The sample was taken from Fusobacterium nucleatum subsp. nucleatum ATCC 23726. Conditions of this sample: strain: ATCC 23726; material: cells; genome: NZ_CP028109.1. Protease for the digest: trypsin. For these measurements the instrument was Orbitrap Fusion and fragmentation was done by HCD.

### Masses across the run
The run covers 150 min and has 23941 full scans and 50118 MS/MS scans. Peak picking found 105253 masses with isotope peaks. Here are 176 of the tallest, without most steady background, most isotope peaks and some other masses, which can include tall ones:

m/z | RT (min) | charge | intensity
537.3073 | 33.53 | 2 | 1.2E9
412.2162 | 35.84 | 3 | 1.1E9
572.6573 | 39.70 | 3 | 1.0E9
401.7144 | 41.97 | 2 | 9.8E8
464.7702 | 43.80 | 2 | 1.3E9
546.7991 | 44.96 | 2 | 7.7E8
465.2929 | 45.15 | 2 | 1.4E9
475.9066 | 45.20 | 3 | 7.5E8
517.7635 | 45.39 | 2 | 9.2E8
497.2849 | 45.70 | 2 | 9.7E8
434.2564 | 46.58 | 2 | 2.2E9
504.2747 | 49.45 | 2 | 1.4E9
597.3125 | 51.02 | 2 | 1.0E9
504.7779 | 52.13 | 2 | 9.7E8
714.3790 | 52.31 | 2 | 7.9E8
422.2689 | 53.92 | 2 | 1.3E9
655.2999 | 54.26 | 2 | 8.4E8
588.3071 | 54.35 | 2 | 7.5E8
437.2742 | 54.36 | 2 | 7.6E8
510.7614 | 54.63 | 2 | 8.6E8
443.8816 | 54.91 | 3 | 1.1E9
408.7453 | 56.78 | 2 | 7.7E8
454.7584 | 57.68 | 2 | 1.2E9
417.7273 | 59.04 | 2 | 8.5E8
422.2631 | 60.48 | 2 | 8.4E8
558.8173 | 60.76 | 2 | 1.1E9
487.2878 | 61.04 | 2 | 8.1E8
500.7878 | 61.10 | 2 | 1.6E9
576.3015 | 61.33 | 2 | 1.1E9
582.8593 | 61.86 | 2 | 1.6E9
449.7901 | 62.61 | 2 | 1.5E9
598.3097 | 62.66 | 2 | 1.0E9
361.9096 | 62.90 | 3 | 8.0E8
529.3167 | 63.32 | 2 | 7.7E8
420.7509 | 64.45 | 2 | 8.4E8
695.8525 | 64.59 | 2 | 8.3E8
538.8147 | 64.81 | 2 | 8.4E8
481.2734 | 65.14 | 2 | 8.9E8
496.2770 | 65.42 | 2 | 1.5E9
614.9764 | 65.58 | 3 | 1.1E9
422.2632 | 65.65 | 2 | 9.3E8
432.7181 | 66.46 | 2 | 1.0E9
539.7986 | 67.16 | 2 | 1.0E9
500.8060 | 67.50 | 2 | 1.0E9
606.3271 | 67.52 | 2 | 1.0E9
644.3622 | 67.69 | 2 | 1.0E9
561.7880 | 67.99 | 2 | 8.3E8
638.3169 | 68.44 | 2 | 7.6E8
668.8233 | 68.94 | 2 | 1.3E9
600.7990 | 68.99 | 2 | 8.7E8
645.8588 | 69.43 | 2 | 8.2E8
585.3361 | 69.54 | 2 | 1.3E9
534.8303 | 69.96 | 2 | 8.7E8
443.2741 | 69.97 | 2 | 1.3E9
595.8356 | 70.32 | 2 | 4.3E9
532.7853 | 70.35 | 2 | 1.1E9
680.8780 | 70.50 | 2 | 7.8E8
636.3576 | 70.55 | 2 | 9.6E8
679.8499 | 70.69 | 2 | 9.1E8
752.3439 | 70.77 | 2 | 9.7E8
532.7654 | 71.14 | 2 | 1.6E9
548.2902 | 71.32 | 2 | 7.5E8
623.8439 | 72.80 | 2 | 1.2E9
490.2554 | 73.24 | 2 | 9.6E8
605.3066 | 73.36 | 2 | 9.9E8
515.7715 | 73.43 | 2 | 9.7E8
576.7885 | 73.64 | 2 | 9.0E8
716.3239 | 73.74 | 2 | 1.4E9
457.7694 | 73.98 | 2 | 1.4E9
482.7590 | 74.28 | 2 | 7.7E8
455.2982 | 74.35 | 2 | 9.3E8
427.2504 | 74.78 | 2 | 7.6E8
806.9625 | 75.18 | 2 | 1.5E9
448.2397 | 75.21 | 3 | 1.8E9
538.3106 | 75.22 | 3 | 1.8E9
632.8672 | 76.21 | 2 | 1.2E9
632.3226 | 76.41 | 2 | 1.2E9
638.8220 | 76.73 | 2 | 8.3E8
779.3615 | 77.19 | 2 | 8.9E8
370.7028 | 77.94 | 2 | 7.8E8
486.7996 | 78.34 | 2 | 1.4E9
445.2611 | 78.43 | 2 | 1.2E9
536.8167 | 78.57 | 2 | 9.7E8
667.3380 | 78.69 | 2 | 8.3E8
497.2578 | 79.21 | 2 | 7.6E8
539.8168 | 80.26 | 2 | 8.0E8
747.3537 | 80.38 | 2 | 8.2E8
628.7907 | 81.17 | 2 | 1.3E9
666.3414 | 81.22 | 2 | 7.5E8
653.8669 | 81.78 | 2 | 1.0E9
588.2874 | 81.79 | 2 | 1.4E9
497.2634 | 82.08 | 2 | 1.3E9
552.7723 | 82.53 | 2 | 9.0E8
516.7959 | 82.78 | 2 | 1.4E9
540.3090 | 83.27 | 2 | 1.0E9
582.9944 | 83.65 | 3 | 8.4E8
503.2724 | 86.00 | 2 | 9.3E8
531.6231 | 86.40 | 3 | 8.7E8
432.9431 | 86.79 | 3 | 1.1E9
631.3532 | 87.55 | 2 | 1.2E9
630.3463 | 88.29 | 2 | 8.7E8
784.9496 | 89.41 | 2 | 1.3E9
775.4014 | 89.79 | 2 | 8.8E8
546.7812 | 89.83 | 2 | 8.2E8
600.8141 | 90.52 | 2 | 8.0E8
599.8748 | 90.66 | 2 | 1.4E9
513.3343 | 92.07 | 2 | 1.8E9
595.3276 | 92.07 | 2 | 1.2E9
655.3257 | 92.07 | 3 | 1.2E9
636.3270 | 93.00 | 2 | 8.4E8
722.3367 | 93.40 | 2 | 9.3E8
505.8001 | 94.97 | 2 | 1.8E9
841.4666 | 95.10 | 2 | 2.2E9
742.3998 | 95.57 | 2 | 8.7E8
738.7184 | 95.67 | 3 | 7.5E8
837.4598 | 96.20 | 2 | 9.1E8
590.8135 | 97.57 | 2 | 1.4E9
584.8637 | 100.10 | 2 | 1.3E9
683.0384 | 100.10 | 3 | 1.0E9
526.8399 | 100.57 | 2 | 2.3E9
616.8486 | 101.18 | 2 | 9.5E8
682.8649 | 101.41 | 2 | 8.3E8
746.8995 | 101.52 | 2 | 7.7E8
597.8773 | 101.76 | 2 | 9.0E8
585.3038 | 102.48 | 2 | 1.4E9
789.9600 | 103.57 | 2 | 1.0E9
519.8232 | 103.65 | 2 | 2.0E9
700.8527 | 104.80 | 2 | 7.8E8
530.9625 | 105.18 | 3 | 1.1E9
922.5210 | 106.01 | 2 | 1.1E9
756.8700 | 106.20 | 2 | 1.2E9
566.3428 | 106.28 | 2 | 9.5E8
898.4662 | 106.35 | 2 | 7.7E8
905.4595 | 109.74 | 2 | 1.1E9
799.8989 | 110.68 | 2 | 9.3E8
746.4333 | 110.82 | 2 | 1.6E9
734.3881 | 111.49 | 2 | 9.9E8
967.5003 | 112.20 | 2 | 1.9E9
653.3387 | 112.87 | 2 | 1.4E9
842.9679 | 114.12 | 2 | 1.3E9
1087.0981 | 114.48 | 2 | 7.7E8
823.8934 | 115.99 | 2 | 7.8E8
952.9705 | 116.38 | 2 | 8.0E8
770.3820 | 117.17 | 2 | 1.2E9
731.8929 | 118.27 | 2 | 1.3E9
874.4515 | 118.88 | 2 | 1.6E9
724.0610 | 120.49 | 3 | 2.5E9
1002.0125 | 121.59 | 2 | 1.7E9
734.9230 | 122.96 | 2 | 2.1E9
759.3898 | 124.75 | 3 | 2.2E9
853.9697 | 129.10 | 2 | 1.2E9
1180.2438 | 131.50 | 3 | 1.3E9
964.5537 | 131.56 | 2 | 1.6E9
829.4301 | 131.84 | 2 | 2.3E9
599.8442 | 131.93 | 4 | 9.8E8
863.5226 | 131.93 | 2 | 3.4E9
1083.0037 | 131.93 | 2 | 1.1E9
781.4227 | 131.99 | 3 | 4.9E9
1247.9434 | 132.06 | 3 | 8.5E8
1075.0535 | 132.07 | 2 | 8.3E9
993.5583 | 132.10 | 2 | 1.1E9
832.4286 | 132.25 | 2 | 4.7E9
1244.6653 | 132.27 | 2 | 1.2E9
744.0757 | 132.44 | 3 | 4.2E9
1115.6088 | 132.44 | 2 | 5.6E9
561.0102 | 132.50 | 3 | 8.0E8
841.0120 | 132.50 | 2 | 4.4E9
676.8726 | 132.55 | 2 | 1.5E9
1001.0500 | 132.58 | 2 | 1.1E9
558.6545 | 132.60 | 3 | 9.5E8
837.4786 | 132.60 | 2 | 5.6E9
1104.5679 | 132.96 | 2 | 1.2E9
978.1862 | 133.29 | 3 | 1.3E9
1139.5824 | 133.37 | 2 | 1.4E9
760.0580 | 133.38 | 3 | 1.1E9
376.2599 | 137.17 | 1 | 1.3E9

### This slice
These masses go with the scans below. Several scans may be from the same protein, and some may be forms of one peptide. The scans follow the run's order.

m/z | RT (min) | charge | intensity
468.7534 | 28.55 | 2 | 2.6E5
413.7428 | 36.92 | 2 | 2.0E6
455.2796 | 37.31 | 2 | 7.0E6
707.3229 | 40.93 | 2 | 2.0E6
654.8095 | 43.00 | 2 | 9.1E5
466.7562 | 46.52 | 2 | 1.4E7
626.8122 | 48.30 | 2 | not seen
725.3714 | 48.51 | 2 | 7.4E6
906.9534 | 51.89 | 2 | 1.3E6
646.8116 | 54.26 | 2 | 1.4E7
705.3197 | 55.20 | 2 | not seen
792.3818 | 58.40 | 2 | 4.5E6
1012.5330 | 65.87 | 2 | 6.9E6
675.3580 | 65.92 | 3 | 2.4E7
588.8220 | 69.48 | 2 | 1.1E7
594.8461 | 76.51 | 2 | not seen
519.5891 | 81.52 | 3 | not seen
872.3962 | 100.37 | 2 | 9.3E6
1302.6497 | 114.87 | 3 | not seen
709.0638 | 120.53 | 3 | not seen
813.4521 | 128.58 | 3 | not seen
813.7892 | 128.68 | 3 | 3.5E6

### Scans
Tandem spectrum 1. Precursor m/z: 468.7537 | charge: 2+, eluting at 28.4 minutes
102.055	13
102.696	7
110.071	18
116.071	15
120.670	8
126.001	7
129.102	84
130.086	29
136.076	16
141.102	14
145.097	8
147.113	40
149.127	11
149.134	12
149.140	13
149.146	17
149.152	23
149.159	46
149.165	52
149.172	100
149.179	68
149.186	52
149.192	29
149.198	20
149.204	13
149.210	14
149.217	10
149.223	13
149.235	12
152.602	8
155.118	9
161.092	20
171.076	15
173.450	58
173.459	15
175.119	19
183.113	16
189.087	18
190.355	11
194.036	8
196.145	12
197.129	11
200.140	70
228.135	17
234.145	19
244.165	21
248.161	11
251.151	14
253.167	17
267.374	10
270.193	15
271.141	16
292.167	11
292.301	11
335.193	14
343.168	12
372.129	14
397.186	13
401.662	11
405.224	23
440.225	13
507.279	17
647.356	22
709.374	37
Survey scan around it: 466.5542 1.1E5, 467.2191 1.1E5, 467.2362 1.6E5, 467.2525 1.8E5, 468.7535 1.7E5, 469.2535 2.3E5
Suggested sequence: NITTTATSK (0.98)
Ion assignments:
| m/z | ion |
|---|---|
| 129.102 | y1-H2O |
| 130.086 | y1-NH3 |
| 147.113 | y1 |
| 200.140 | a2 |
| 228.135 | b2 |
| 234.145 | y2 |
| 335.193 | y3 |
| 507.279 | y5 |
| 709.374 | y7 |

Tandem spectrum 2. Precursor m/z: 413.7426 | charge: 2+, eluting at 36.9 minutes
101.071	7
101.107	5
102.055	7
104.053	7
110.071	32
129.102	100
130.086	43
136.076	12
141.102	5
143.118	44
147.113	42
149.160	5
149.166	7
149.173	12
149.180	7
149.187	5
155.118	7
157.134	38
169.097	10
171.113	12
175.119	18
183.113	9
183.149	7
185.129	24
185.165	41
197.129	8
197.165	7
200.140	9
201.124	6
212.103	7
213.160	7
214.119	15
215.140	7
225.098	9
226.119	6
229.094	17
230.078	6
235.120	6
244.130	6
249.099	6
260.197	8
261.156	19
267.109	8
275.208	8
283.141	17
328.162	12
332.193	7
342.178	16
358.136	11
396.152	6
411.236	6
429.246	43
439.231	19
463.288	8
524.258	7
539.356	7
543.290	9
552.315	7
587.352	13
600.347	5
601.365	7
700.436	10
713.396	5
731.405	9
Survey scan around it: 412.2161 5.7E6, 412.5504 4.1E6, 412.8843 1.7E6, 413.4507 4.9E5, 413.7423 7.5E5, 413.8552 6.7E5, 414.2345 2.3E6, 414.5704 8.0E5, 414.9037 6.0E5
Suggested sequence: LAVNPANK (0.99)
Ion assignments:
| m/z | ion |
|---|---|
| 101.107 | immonium K |
| 129.102 | y1-H2O |
| 130.086 | y1-NH3 |
| 147.113 | y1 |
| 157.134 | a2 |
| 185.129 | b2 |
| 244.130 | y2-NH3 |
| 261.156 | y2 |
| 283.141 | NPA internal |
| 332.193 | y3 |
| 411.236 | y4-H2O |
| 429.246 | y4 |
| 543.290 | y5 |
| 713.396 | y7 |

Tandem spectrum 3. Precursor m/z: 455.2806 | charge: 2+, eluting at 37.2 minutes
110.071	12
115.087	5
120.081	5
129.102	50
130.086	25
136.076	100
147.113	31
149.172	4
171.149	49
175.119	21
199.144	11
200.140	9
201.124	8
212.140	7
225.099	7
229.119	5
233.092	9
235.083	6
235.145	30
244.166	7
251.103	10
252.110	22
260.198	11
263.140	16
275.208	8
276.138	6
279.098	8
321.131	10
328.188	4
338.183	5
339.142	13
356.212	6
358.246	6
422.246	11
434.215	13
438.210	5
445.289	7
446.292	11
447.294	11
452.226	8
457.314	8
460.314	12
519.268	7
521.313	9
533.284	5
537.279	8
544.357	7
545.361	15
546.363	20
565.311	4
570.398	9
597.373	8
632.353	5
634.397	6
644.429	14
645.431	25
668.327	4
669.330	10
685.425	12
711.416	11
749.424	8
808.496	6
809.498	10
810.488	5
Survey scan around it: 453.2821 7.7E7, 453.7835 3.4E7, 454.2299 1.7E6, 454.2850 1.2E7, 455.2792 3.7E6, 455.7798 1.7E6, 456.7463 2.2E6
Suggested sequence: VVNHSILK (0.99)
Ion assignments:
| m/z | ion |
|---|---|
| 110.071 | immonium H |
| 129.102 | y1-H2O |
| 130.086 | y1-NH3 |
| 147.113 | y1 |
| 171.149 | a2 |
| 199.144 | b2 |
| 260.198 | y2 |
| 321.131 | NHS-H2O internal |
| 338.183 | HSI internal |
| 339.142 | NHS internal |
| 356.212 | y6++ |
| 438.210 | VNHS internal |
| 452.226 | NHSI internal |
| 460.314 | y4 |
| 519.268 | b5-H2O |
| 537.279 | b5 |
| 597.373 | y5 |
| 632.353 | b6-H2O |
| 711.416 | y6 |
| 810.488 | y7 |

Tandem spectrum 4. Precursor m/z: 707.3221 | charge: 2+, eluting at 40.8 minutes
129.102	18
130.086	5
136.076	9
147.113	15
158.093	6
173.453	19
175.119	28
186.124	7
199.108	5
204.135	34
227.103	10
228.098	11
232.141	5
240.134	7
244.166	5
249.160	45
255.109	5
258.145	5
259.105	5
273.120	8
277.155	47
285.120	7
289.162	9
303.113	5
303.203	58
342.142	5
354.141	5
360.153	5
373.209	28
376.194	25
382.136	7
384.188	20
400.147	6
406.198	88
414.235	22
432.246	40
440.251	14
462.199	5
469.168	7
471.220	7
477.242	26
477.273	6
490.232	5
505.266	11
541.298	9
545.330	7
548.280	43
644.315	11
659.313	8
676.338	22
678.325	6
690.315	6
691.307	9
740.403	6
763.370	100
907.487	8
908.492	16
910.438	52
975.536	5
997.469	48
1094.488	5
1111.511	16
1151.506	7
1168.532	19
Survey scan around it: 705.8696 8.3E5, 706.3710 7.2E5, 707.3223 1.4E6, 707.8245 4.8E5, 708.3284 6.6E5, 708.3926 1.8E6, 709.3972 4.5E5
Suggested sequence: GSTGNSFSQATSGGR (0.99)
Ion assignments:
| m/z | ion |
|---|---|
| 158.093 | y1-NH3 |
| 175.119 | y1 |
| 228.098 | b3-H2O |
| 232.141 | y2 |
| 255.109 | TGN-H2O internal |
| 259.105 | GNS internal |
| 273.120 | TGN internal |
| 285.120 | b4-H2O |
| 289.162 | y3 |
| 360.153 | STGN internal |
| 376.194 | y4 |
| 400.147 | b5-NH3 |
| 477.242 | y5 |
| 490.232 | y10-H2O++ |
| 548.280 | y6 |
| 659.313 | y7-NH3 |
| 676.338 | y7 |
| 763.370 | y8 |
| 910.438 | y9 |
| 997.469 | y10 |
| 1094.488 | y11-NH3 |
| 1111.511 | y11 |
| 1151.506 | y12-NH3 |
| 1168.532 | y12 |

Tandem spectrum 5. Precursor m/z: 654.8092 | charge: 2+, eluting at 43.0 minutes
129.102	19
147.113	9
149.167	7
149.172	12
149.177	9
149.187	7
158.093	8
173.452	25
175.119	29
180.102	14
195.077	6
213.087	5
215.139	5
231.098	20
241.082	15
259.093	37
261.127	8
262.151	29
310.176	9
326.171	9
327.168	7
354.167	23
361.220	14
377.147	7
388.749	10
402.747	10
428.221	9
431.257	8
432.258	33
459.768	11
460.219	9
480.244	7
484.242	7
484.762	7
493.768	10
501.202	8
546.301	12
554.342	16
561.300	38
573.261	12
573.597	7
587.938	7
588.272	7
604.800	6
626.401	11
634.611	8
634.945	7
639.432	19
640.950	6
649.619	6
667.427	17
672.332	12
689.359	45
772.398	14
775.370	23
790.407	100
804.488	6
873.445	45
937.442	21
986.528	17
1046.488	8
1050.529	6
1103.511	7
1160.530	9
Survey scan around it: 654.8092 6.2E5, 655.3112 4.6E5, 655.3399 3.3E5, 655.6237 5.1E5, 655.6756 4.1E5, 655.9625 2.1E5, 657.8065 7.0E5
Suggested sequence: EELM(ox)TQEAVSR (0.99)
Ion assignments:
| m/z | ion |
|---|---|
| 158.093 | y1-NH3 |
| 175.119 | y1 |
| 231.098 | a2 |
| 241.082 | b2-H2O |
| 259.093 | b2 |
| 261.127 | LM(ox) internal |
| 262.151 | y2 |
| 354.167 | b3-H2O |
| 361.220 | y3 |
| 377.147 | M(ox)TQ internal |
| 432.258 | y4 |
| 460.219 | y8-H2O++ |
| 501.202 | b4-H2O |
| 561.300 | y5 |
| 672.332 | y6-NH3 |
| 689.359 | y6 |
| 772.398 | y7-H2O |
| 790.407 | y7 |
| 873.445 | y8-CH4SO |
| 937.442 | y8 |
| 986.528 | y9-CH4SO |
| 1050.529 | y9 |

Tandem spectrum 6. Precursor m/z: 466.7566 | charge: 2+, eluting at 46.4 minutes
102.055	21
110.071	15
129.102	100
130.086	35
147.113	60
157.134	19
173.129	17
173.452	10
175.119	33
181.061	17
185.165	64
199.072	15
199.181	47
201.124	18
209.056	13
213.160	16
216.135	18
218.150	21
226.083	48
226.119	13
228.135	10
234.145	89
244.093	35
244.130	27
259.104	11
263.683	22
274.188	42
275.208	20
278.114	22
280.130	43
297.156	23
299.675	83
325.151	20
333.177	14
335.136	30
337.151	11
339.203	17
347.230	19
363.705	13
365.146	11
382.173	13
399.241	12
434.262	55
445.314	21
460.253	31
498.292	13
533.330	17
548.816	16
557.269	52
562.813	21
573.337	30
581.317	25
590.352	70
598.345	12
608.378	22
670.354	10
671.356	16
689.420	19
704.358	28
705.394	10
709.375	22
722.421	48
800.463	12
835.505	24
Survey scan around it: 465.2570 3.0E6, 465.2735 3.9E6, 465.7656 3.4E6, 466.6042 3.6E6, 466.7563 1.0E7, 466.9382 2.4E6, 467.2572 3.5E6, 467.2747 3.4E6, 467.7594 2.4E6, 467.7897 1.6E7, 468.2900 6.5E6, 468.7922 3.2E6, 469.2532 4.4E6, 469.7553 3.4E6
Suggested sequence: ENVGVSISK (0.99)
Ion assignments:
| m/z | ion |
|---|---|
| 102.055 | a1 |
| 129.102 | y1-H2O |
| 130.086 | y1-NH3 |
| 147.113 | y1 |
| 216.135 | y2-H2O |
| 226.083 | b2-H2O |
| 226.119 | GVS-H2O internal |
| 234.145 | y2 |
| 244.093 | b2 |
| 244.130 | GVS internal |
| 325.151 | b3-H2O |
| 347.230 | y3 |
| 382.173 | b4-H2O |
| 434.262 | y4 |
| 533.330 | y5 |
| 590.352 | y6 |
| 689.420 | y7 |

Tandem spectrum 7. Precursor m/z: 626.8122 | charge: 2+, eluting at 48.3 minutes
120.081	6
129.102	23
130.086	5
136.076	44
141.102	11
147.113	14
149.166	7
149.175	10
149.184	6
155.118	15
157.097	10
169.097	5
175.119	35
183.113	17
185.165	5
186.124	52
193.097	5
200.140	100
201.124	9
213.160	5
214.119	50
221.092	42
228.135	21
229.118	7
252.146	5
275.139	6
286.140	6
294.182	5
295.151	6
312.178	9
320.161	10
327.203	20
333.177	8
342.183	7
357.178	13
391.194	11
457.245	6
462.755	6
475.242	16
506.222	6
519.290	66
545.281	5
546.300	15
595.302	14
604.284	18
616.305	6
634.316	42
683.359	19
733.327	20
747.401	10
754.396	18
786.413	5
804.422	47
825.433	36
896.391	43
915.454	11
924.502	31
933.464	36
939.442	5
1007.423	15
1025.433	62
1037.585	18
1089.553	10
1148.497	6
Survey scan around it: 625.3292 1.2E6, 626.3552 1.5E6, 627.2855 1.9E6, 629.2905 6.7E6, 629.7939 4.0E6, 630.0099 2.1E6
Suggested sequence: YGVEGLDSREK (0.99)
Ion assignments:
| m/z | ion |
|---|---|
| 129.102 | y1-H2O |
| 130.086 | y1-NH3 |
| 136.076 | immonium Y |
| 147.113 | y1 |
| 193.097 | a2 |
| 221.092 | b2 |
| 286.140 | GVE internal |
| 320.161 | b3 |
| 506.222 | b5 |
| 519.290 | y4 |
| 545.281 | y10++ |
| 616.305 | y5-H2O |
| 634.316 | y5 |
| 747.401 | y6 |
| 786.413 | y7-H2O |
| 804.422 | y7 |
| 915.454 | y8-H2O |
| 933.464 | y8 |
| 1089.553 | y10 |
Another precursor seems to contribute: NIEYEEYHR/2 at m/z 626.78, with y1 175.119, b2 228.135, y2 312.178, b3 357.178, y3 475.242, y4 604.284, y5 733.327, y6 896.391, y7 1025.433

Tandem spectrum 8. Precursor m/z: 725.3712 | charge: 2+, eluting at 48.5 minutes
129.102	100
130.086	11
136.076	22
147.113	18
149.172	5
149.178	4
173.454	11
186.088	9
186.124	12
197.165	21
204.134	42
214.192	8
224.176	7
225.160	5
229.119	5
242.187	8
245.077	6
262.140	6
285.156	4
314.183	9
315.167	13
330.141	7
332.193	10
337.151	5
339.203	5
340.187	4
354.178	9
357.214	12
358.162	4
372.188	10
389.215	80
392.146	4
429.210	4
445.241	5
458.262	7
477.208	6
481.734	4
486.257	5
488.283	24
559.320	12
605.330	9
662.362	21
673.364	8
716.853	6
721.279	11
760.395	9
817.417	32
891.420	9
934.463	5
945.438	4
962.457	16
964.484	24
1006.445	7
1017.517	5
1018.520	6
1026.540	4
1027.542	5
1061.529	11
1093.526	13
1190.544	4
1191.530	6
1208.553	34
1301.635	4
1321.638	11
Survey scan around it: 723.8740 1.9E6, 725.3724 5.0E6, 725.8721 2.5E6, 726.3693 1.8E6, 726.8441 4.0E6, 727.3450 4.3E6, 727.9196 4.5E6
Suggested sequence: KIDEFGSNAVGQGK (0.99)
Ion assignments:
| m/z | ion |
|---|---|
| 129.102 | y1-H2O |
| 130.086 | y1-NH3 |
| 147.113 | y1 |
| 186.088 | NA internal |
| 186.124 | y2-H2O |
| 204.134 | y2 |
| 214.192 | a2 |
| 224.176 | b2-H2O |
| 225.160 | b2-NH3 |
| 229.119 | ID internal |
| 242.187 | b2 |
| 245.077 | DE internal |
| 285.156 | NAV internal |
| 314.183 | y3-H2O |
| 315.167 | y3-NH3 |
| 330.141 | GSNA internal |
| 332.193 | y3 |
| 339.203 | b3-H2O |
| 340.187 | b3-NH3 |
| 357.214 | b3 |
| 358.162 | IDE internal |
| 372.188 | y4-NH3 |
| 389.215 | y4 |
| 392.146 | DEF internal |
| 458.262 | a4 |
| 481.734 | b9++ |
| 486.257 | b4 |
| 488.283 | y5 |
| 559.320 | y6 |
| 673.364 | y7 |
| 716.853 | p-NH3++ |
| 760.395 | y8 |
| 817.417 | y9 |
| 891.420 | b8 |
| 934.463 | a9 |
| 945.438 | b9-NH3 |
| 962.457 | b9 |
| 964.484 | y10 |
| 1061.529 | b10 |
| 1093.526 | y11 |
| 1190.544 | y12-H2O |
| 1191.530 | y12-NH3 |
| 1208.553 | y12 |
| 1321.638 | y13 |

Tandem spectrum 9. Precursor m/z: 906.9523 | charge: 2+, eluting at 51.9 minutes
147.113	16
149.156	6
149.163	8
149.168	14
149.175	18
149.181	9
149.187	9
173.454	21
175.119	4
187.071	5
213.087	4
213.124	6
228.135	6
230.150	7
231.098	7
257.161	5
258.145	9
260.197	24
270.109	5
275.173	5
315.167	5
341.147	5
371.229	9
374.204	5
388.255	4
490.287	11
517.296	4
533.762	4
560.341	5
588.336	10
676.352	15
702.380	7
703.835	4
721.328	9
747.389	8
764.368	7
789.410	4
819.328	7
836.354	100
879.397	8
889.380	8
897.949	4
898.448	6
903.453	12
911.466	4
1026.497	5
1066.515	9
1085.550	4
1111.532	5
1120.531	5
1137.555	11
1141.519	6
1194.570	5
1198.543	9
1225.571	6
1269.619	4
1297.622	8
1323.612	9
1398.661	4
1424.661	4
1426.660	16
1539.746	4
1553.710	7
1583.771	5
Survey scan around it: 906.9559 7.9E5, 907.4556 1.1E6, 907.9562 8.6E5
Suggested sequence: SKGSTLNTNYAGETELK (0.98)
Ion assignments:
| m/z | ion |
|---|---|
| 147.113 | y1 |
| 260.197 | y2 |
| 371.229 | y3-H2O |
| 374.204 | KGST internal |
| 490.287 | y4 |
| 533.762 | b10++ |
| 676.352 | y6 |
| 703.835 | b14-H2O++ |
| 747.389 | y7 |
| 789.410 | b8 |
| 897.949 | p-H2O++ |
| 898.448 | p-H2O++ M+1 |
| 903.453 | b9 |
| 1066.515 | b10 |
| 1120.531 | b11-NH3 |
| 1137.555 | b11 |
| 1194.570 | b12 |
| 1323.612 | b13 |
| 1424.661 | b14 |
| 1553.710 | b15 |
Another precursor seems to contribute: RILNNGQDDDGVELQK/2 at m/z 907.45, with y2 275.173, y3 388.255, y4 517.296, b8 911.466, b9 1026.497, b10 1141.519, b11 1198.543, b12 1297.622, b13 1426.660, b14 1539.746

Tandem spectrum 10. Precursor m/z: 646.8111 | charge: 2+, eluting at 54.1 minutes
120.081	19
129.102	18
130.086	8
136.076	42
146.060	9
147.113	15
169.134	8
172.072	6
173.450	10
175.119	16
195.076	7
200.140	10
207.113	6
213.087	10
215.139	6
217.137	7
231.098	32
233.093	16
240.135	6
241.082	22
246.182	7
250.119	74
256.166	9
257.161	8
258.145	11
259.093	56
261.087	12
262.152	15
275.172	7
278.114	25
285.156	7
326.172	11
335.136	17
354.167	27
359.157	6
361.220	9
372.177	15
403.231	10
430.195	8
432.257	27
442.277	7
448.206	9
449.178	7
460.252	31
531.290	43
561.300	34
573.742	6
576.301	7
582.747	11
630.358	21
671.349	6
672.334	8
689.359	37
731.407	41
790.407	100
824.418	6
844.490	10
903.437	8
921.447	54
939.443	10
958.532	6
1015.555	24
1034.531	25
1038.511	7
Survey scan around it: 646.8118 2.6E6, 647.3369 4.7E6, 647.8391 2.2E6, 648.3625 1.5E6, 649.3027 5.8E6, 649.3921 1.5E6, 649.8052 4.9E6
Relative to scan 5, this peptide measures about 16.00 Da lighter. The peaks in common include that scan's b2, y1, y2, y3, y4, y5, y6 and y7. Shifted by that mass: that scan's y8 to 921.447, y9 to 1034.531.
Suggested sequence: EELMTQEAVSR (0.99)
Ion assignments:
| m/z | ion |
|---|---|
| 175.119 | y1 |
| 231.098 | a2 |
| 240.135 | AVS-H2O internal |
| 241.082 | b2-H2O |
| 258.145 | AVS internal |
| 259.093 | b2 |
| 262.152 | y2 |
| 354.167 | b3-H2O |
| 359.157 | TQE internal |
| 361.220 | y3 |
| 372.177 | b3 |
| 430.195 | TQEA internal |
| 432.257 | y4 |
| 561.300 | y5 |
| 671.349 | y6-H2O |
| 672.334 | y6-NH3 |
| 689.359 | y6 |
| 790.407 | y7 |
| 903.437 | y8-H2O |
| 921.447 | y8 |
| 1034.531 | y9 |

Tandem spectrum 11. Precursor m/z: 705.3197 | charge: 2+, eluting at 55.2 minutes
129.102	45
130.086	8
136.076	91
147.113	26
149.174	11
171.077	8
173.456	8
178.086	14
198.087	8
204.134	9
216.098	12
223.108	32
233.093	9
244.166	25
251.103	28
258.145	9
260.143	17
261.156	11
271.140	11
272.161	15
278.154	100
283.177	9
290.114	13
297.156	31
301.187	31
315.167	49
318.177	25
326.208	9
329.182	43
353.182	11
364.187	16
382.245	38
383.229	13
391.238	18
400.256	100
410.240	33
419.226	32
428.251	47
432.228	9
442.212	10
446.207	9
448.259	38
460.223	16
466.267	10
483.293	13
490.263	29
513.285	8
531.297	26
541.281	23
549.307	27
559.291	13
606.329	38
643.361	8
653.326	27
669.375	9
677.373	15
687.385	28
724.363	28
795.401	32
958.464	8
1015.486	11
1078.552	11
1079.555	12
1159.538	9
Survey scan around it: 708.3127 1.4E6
Suggested sequence: YSGSGYAAYATGGGK (0.99)
Ion assignments:
| m/z | ion |
|---|---|
| 129.102 | y1-H2O |
| 130.086 | y1-NH3 |
| 136.076 | immonium Y |
| 147.113 | y1 |
| 198.087 | TGG-H2O internal |
| 204.134 | y2 |
| 216.098 | TGG internal |
| 223.108 | a2 |
| 233.093 | b2-H2O |
| 251.103 | b2 |
| 261.156 | y3 |
| 290.114 | b3-H2O |
| 318.177 | y4 |
| 419.226 | y5 |
| 490.263 | y6 |
| 653.326 | y7 |
| 724.363 | y8 |
| 795.401 | y9 |
| 958.464 | y10 |
| 1015.486 | y11 |
| 1159.538 | y13 |

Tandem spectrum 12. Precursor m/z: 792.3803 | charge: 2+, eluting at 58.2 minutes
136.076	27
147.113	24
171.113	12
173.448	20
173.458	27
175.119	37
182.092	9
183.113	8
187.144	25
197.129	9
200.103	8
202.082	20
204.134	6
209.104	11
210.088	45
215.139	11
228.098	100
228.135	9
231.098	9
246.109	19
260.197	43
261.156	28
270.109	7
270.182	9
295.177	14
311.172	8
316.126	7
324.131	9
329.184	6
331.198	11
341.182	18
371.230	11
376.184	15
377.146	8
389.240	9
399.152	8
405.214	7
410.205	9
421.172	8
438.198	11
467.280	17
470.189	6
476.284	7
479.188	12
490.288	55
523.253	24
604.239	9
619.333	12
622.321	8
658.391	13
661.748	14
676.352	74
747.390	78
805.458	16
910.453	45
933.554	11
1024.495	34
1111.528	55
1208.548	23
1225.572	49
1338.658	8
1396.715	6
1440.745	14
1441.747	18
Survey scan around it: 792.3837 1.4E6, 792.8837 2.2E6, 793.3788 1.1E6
Suggested sequence: GSTLNSNYAGETELK (0.99)
Ion assignments:
| m/z | ion |
|---|---|
| 136.076 | immonium Y |
| 147.113 | y1 |
| 187.144 | TL-CO internal |
| 197.129 | TL-H2O internal |
| 202.082 | NS internal |
| 215.139 | TL internal |
| 228.098 | b3-H2O |
| 228.135 | LN internal |
| 231.098 | ET internal |
| 246.109 | b3 |
| 260.197 | y2 |
| 311.172 | TLN-H2O internal |
| 316.126 | NSN internal |
| 329.184 | TLN internal |
| 341.182 | b4-H2O |
| 371.230 | y3-H2O |
| 389.240 | y3 |
| 421.172 | YAGE internal |
| 479.188 | NSNY internal |
| 490.288 | y4 |
| 619.333 | y5 |
| 676.352 | y6 |
| 747.390 | y7 |
| 910.453 | y8 |
| 1024.495 | y9 |
| 1111.528 | y10 |
| 1208.548 | y11-NH3 |
| 1225.572 | y11 |
| 1338.658 | y12 |

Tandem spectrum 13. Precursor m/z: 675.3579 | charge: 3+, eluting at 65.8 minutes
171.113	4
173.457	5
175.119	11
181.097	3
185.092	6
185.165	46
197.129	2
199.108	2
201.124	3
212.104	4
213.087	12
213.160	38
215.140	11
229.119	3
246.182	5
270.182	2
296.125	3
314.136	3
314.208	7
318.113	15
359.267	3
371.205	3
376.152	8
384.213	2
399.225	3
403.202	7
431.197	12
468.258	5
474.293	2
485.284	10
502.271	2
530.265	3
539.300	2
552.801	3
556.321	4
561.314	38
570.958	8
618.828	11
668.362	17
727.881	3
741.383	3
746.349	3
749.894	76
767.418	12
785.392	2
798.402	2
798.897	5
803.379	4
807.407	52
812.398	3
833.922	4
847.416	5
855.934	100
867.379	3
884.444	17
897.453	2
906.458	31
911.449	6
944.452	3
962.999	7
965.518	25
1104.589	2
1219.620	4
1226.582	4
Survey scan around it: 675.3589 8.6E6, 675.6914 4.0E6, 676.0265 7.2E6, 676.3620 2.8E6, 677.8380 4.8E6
Suggested sequence: VLTPDYVDRPTPNAPNVR (0.99)
Ion assignments:
| m/z | ion |
|---|---|
| 171.113 | TP-CO internal |
| 175.119 | y1 |
| 181.097 | TP-H2O internal |
| 185.092 | PD-CO internal |
| 185.165 | a2 |
| 197.129 | LT-H2O internal |
| 199.108 | TP internal |
| 212.104 | PN internal |
| 213.087 | PD internal |
| 213.160 | b2 |
| 215.140 | LT internal |
| 296.125 | TPD-H2O internal |
| 314.136 | TPD internal |
| 314.208 | b3 |
| 371.205 | y3-NH3 |
| 376.152 | PDY internal |
| 384.213 | y7++ |
| 468.258 | y4-NH3 |
| 485.284 | y4 |
| 539.300 | y5-NH3 |
| 552.801 | y10-NH3++ |
| 556.321 | y5 |
| 561.314 | y10++ |
| 570.958 | y15+++ |
| 618.828 | y11++ |
| 668.362 | y12++ |
| 741.383 | y13-NH3++ |
| 746.349 | PDYVDR internal |
| 749.894 | y13++ |
| 767.418 | y7 |
| 798.402 | y14-H2O++ |
| 798.897 | y14-NH3++ |
| 807.407 | y14++ |
| 847.416 | y15-NH3++ |
| 855.934 | y15++ |
| 897.453 | y16-H2O++ |
| 906.458 | y16++ |
| 962.999 | y17++ |
| 965.518 | y9 |
| 1104.589 | y10-NH3 |
| 1219.620 | y11-NH3 |

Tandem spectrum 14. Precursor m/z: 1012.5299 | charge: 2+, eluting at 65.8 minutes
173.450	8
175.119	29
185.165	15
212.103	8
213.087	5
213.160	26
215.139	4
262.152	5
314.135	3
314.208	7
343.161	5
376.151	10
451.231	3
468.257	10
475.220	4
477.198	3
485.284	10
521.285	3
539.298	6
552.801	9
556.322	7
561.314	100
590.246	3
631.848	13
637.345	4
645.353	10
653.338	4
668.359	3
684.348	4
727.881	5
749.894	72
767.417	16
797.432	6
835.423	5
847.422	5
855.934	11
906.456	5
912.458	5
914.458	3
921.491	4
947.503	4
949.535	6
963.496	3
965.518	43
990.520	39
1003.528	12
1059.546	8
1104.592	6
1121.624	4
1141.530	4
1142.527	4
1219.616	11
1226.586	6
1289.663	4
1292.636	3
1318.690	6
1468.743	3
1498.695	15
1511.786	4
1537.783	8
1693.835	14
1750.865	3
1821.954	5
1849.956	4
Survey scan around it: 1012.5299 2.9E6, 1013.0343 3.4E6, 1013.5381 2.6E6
The same neutral mass as scan 13, at another charge and at about the same time. Recurring here: that scan's y5, y7, y9, y10++, y12++, y13++, y15++ and y16++.
Suggested sequence: VLTPDYVDRPTPNAPNVR (0.99)
Ion assignments:
| m/z | ion |
|---|---|
| 175.119 | y1 |
| 185.165 | a2 |
| 212.103 | PN internal |
| 213.087 | PD internal |
| 213.160 | b2 |
| 215.139 | LT internal |
| 314.135 | TPD internal |
| 314.208 | b3 |
| 376.151 | PDY internal |
| 468.257 | y4-NH3 |
| 475.220 | PDYV internal |
| 477.198 | TPDY internal |
| 485.284 | y4 |
| 539.298 | y5-NH3 |
| 552.801 | y10-NH3++ |
| 556.322 | y5 |
| 561.314 | y10++ |
| 590.246 | PDYVD internal |
| 653.338 | y6-NH3 |
| 668.359 | y12++ |
| 749.894 | y13++ |
| 767.417 | y7 |
| 847.422 | y15-NH3++ |
| 855.934 | y15++ |
| 906.456 | y16++ |
| 947.503 | y9-H2O |
| 965.518 | y9 |
| 1003.528 | p-H2O++ |
| 1059.546 | b9 |
| 1104.592 | y10-NH3 |
| 1121.624 | y10 |
| 1219.616 | y11-NH3 |
| 1318.690 | y12-NH3 |
| 1468.743 | b13 |
| 1693.835 | y15-NH3 |
| 1750.865 | b16 |
| 1821.954 | a17 |
| 1849.956 | b17 |

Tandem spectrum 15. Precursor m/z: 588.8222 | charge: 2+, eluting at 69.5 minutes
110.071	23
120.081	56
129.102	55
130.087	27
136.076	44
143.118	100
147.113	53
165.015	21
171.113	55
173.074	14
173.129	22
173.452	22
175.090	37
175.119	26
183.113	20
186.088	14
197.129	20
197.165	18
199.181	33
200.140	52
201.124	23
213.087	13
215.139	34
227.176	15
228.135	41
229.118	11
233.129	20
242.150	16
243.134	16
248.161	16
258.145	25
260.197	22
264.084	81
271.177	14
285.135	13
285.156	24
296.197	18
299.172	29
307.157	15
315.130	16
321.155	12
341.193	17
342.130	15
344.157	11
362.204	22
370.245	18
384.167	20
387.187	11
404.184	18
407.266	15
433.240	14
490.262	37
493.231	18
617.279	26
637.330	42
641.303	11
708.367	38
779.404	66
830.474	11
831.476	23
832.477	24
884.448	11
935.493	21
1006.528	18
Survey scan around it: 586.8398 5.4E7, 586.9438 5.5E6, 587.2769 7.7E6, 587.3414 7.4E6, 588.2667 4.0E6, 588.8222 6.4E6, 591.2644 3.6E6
Suggested sequence: GIAGVAAFGANTK (0.99)
Ion assignments:
| m/z | ion |
|---|---|
| 120.081 | immonium F |
| 129.102 | y1-H2O |
| 130.087 | y1-NH3 |
| 143.118 | a2 |
| 147.113 | y1 |
| 171.113 | b2 |
| 228.135 | AGV internal |
| 242.150 | b3 |
| 248.161 | y2 |
| 271.177 | a4 |
| 299.172 | b4 |
| 344.157 | GANT internal |
| 362.204 | y3 |
| 433.240 | y4 |
| 490.262 | y5 |
| 637.330 | y6 |
| 708.367 | y7 |
| 779.404 | y8 |
| 935.493 | y10 |
| 1006.528 | y11 |

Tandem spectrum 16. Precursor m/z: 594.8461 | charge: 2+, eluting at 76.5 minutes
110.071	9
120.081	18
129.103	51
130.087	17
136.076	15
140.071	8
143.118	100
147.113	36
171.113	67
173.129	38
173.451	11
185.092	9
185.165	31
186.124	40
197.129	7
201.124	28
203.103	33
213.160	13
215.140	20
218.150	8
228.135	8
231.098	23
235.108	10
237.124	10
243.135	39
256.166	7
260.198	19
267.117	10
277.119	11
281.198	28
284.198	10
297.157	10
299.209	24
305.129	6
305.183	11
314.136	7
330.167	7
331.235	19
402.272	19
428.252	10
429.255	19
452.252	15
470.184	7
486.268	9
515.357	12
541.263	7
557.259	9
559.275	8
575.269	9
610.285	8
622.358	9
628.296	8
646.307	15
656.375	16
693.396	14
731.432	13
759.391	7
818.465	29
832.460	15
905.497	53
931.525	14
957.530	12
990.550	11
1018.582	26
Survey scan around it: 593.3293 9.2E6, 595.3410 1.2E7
Suggested sequence: AVLSSSELAAIK (0.99)
Ion assignments:
| m/z | ion |
|---|---|
| 129.103 | y1-H2O |
| 130.087 | y1-NH3 |
| 143.118 | a2 |
| 147.113 | y1 |
| 171.113 | b2 |
| 256.166 | LAA internal |
| 260.198 | y2 |
| 284.198 | b3 |
| 330.167 | SEL internal |
| 331.235 | y3 |
| 402.272 | y4 |
| 515.357 | y5 |
| 731.432 | y7 |
| 818.465 | y8 |
| 905.497 | y9 |
| 1018.582 | y10 |

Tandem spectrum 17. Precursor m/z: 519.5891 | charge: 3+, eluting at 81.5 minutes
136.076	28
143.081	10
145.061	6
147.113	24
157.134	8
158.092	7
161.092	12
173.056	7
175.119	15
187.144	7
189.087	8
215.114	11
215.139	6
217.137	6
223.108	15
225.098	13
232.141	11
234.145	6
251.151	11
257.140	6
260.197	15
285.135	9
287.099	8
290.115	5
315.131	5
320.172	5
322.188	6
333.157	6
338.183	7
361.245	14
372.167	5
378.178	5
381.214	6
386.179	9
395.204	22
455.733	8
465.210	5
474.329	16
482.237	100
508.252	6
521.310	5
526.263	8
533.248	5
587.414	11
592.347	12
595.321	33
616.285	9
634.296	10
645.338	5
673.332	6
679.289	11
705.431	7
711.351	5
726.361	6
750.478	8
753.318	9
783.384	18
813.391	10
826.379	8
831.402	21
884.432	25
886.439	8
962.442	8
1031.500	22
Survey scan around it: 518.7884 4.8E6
Suggested sequence: STLSHFTGMISYGR (0.99)
Ion assignments:
| m/z | ion |
|---|---|
| 136.076 | immonium Y |
| 158.092 | y1-NH3 |
| 161.092 | a2 |
| 175.119 | y1 |
| 187.144 | TL-CO internal |
| 189.087 | b2 |
| 215.114 | y2-NH3 |
| 215.139 | TL internal |
| 225.098 | SH internal |
| 232.141 | y2 |
| 257.140 | HF-CO internal |
| 285.135 | HF internal |
| 320.172 | LSH-H2O internal |
| 338.183 | LSH internal |
| 372.167 | SHF internal |
| 378.178 | y3-NH3 |
| 395.204 | y3 |
| 465.210 | y4-NH3 |
| 482.237 | y4 |
| 508.252 | b5-H2O |
| 526.263 | b5 |
| 595.321 | y5 |
| 645.338 | a6 |
| 673.332 | b6 |
| 726.361 | y6 |
| 783.384 | y7 |
| 813.391 | b8-H2O |
| 831.402 | b8 |
| 884.432 | y8 |
| 962.442 | b9 |
| 1031.500 | y9 |
Another precursor seems to contribute: DGNYLLTIK/2 at m/z 518.79, with y1 147.113, b2 173.056, y2 260.197, b3 287.099, y3 361.245, y4 474.329, y5 587.414, y6 750.478

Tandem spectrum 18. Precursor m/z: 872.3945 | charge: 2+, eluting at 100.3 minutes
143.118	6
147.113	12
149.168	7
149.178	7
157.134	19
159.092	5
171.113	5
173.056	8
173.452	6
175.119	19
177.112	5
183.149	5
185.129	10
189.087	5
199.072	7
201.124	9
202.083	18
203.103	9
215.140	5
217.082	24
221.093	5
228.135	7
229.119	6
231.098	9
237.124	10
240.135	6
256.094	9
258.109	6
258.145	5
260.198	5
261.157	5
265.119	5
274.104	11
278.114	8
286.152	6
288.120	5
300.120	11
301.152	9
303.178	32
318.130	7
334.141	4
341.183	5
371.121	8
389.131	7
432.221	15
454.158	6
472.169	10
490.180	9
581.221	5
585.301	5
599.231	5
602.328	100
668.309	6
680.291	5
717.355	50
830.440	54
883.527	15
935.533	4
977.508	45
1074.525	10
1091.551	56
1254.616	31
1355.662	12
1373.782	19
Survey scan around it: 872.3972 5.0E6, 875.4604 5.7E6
Suggested sequence: GDTDTYNFLDGLEQR (0.99)
Ion assignments:
| m/z | ion |
|---|---|
| 143.118 | GL-CO internal |
| 171.113 | GL internal |
| 173.056 | b2 |
| 175.119 | y1 |
| 189.087 | DT-CO internal |
| 199.072 | DT-H2O internal |
| 201.124 | LD-CO internal |
| 217.082 | DT internal |
| 229.119 | LD internal |
| 237.124 | TY-CO internal |
| 256.094 | b3-H2O |
| 258.109 | EQ internal |
| 265.119 | TY internal |
| 274.104 | b3 |
| 278.114 | YN internal |
| 286.152 | y2-NH3 |
| 300.120 | TDT-H2O internal |
| 303.178 | y2 |
| 318.130 | TDT internal |
| 371.121 | b4-H2O |
| 389.131 | b4 |
| 432.221 | y3 |
| 472.169 | b5-H2O |
| 490.180 | b5 |
| 585.301 | y5-NH3 |
| 602.328 | y5 |
| 717.355 | y6 |
| 830.440 | y7 |
| 977.508 | y8 |
| 1074.525 | y9-NH3 |
| 1091.551 | y9 |
| 1254.616 | y10 |
| 1355.662 | y11 |

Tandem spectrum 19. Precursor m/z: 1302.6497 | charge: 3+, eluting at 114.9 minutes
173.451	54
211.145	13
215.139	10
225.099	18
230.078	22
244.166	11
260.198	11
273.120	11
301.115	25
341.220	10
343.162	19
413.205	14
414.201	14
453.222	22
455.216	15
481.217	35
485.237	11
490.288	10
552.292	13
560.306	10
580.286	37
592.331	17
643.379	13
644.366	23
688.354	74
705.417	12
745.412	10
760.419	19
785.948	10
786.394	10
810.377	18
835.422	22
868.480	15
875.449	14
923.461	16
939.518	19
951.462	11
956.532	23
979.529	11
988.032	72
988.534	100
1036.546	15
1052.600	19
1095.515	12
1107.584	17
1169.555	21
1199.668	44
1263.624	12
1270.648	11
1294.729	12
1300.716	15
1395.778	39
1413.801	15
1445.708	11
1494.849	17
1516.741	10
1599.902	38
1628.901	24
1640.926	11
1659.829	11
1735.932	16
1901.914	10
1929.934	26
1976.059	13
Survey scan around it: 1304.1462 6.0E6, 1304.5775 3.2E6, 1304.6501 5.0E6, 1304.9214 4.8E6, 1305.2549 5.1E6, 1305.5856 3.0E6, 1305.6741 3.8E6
Suggested sequence: unknown
Some peaks fit a peptide that may have been co-isolated: LDNLC(cam)AFLDSNNLQIDGNVTEIK/2 at m/z 1303.64, with y2 260.198, b3 343.162, y4 490.288, y7 760.419, y8 875.449, y9 988.534, y15 1659.829

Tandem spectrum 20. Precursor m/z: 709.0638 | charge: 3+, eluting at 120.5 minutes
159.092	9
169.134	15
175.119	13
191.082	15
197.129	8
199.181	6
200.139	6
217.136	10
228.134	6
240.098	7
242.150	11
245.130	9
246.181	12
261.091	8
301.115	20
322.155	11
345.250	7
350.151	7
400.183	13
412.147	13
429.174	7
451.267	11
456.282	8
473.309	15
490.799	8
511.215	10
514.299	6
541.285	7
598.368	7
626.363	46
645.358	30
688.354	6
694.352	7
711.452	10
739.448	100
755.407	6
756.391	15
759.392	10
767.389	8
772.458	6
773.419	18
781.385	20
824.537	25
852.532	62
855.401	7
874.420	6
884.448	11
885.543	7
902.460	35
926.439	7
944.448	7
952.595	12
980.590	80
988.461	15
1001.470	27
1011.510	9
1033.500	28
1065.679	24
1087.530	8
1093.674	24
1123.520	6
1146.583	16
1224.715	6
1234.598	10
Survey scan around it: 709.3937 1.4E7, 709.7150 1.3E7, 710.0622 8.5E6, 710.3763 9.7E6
Suggested sequence: (cam)-GLRLELIQLMEQGNQVVK (0.60); alternatively (cam)-GLRLELIQLMQEGNQVVK (0.05)
The peaks leave doubt about the order of one residue pair.
Ion assignments (first sequence):
| m/z | ion |
|---|---|
| 200.139 | a2 |
| 228.134 | b2 |
| 246.181 | y2 |
| 345.250 | y3 |
| 429.174 | EQGN internal |
| 456.282 | y4-NH3 |
| 473.309 | y4 |
| 490.799 | b8++ |
| 598.368 | a5 |
| 626.363 | b5 |
| 711.452 | a6 |
| 739.448 | b6 |
| 755.407 | y7-NH3 |
| 824.537 | a7 |
| 852.532 | b7 |
| 884.448 | y8-NH3 |
| 952.595 | a8 |
| 980.590 | b8 |
| 1065.679 | a9 |
| 1093.674 | b9 |
| 1224.715 | b10 |

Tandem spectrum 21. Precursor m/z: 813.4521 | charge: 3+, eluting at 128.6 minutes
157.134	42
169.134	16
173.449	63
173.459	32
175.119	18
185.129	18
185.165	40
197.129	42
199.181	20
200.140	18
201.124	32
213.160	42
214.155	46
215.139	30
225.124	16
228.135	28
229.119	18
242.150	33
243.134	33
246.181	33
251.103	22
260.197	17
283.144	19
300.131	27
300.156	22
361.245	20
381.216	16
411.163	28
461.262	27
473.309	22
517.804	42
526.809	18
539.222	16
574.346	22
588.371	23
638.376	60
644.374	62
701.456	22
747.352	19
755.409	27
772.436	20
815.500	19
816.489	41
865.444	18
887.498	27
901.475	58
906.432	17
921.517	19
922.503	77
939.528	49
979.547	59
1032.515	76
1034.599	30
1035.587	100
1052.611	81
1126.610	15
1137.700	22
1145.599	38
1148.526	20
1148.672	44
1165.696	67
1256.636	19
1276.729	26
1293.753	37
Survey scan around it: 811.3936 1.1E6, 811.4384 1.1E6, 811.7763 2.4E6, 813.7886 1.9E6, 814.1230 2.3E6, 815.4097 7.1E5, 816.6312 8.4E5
Suggested sequence: QLEGLRLELIQLMEQGNQVVK (0.99)
Ion assignments:
| m/z | ion |
|---|---|
| 200.140 | QV-CO internal |
| 214.155 | a2 |
| 215.139 | LE-CO internal |
| 225.124 | b2-NH3 |
| 228.135 | QV internal |
| 242.150 | b2 |
| 243.134 | LE internal |
| 246.181 | y2 |
| 300.131 | QGN internal |
| 300.156 | LEG internal |
| 461.262 | b8-H2O++ |
| 473.309 | y4 |
| 517.804 | b9-H2O++ |
| 526.809 | b9++ |
| 574.346 | b10-H2O++ |
| 638.376 | b11-H2O++ |
| 644.374 | y6 |
| 755.409 | y7-NH3 |
| 772.436 | y7 |
| 901.475 | y8 |
| 921.517 | b8-H2O |
| 922.503 | b8-NH3 |
| 939.528 | b8 |
| 1032.515 | y9 |
| 1035.587 | b9-NH3 |
| 1052.611 | b9 |
| 1137.700 | a10 |
| 1145.599 | y10 |
| 1148.672 | b10-NH3 |
| 1165.696 | b10 |
| 1256.636 | y11-NH3 |
| 1276.729 | b11-NH3 |
| 1293.753 | b11 |

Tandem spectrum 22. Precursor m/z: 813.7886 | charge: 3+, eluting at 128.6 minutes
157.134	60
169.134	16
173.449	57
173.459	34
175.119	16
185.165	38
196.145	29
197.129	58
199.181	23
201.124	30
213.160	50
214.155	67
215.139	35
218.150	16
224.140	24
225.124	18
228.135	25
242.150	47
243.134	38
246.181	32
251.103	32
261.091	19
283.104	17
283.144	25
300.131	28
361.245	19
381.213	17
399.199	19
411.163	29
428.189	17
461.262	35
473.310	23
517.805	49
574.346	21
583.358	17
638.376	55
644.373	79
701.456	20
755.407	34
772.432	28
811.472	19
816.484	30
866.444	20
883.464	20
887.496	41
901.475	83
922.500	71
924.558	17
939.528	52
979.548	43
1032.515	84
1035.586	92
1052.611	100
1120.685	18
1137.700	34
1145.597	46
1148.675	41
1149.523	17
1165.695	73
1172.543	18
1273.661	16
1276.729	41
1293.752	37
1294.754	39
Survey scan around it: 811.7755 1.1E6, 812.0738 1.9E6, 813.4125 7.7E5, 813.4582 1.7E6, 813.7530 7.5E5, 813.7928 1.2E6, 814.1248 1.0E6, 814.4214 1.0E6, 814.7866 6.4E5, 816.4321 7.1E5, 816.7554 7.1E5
Suggested sequence: QLEGLRLELIQLMEQGNQVVK isolated at M+1 (0.90)
Ion assignments:
| m/z | ion |
|---|---|
| 214.155 | a2 |
| 215.139 | LE-CO internal |
| 224.140 | b2-H2O |
| 225.124 | b2-NH3 |
| 228.135 | QV internal |
| 242.150 | b2 |
| 243.134 | LE internal |
| 246.181 | y2 |
| 261.091 | ME internal |
| 300.131 | QGN internal |
| 399.199 | GNQV internal |
| 428.189 | QGNQ internal |
| 461.262 | b8-H2O++ |
| 473.310 | y4 |
| 517.805 | b9-H2O++ |
| 574.346 | b10-H2O++ |
| 638.376 | b11-H2O++ |
| 644.373 | y6 |
| 755.407 | y7-NH3 |
| 772.432 | y7 |
| 883.464 | y8-H2O |
| 901.475 | y8 |
| 922.500 | b8-NH3 |
| 939.528 | b8 |
| 1032.515 | y9 |
| 1035.586 | b9-NH3 |
| 1052.611 | b9 |
| 1137.700 | a10 |
| 1145.597 | y10 |
| 1148.675 | b10-NH3 |
| 1165.695 | b10 |
| 1273.661 | y11 |
| 1276.729 | b11-NH3 |
| 1293.752 | b11 |
| 1294.754 | b11 M+1 |

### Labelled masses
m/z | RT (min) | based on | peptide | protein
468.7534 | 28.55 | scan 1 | NITTTATSK | Autotransporter beta-domain protein (D5RBW2)
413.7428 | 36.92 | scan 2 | LAVNPANK | Autotransporter beta-domain protein (D5RBW2)
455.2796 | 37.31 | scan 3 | VVNHSILK | Autotransporter beta-domain protein (D5RBW2)
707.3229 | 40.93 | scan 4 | GSTGNSFSQATSGGR | Autotransporter beta-domain protein (D5RBW2)
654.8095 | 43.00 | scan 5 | EELM(ox)TQEAVSR | Autotransporter beta-domain protein (D5RBW2)
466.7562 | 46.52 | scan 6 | ENVGVSISK | Autotransporter beta-domain protein (D5RBW2)
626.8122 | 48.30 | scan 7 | YGVEGLDSREK | Autotransporter beta-domain protein (D5RBW2) (or a close relative)
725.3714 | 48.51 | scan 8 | KIDEFGSNAVGQGK | Autotransporter beta-domain protein (D5RBW2)
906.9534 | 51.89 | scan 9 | SKGSTLNTNYAGETELK | a variant or close relative of Autotransporter beta-domain protein (D5RBW2)
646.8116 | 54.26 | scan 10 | EELMTQEAVSR | Autotransporter beta-domain protein (D5RBW2)
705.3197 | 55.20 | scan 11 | YSGSGYAAYATGGGK | Autotransporter beta-domain protein (D5RBW2)
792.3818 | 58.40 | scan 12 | GSTLNSNYAGETELK | Autotransporter beta-domain protein (D5RBW2)
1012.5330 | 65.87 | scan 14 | VLTPDYVDRPTPNAPNVR | Autotransporter beta-domain protein (D5RBW2)
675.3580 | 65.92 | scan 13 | VLTPDYVDRPTPNAPNVR | Autotransporter beta-domain protein (D5RBW2)
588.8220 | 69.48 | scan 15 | GIAGVAAFGANTK | Autotransporter beta-domain protein (D5RBW2)
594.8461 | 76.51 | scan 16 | AVLSSSELAAIK | Autotransporter beta-domain protein (D5RBW2)
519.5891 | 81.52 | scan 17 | STLSHFTGMISYGR | Autotransporter beta-domain protein (D5RBW2)
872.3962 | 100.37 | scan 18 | GDTDTYNFLDGLEQR | Autotransporter beta-domain protein (D5RBW2)
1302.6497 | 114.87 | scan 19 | not assigned | -
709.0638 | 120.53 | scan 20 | (cam)-GLRLELIQLMEQGNQVVK (uncertain) | Autotransporter beta-domain protein (D5RBW2), if the peptide is right
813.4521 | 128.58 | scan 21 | QLEGLRLELIQLMEQGNQVVK | Autotransporter beta-domain protein (D5RBW2)
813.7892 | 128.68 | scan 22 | QLEGLRLELIQLMEQGNQVVK isolated at M+1 | Autotransporter beta-domain protein (D5RBW2)

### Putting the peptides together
- Scans 1, 2, 3, 4, 5, 6, 7, 8, 9, 10, 11, 12, 13, 14, 15, 16, 17, 18, 21 and 22: 17 peptides of Autotransporter beta-domain protein (HMPREF0397_0697, D5RBW2) or of its close relatives. Scan 20 may belong here too.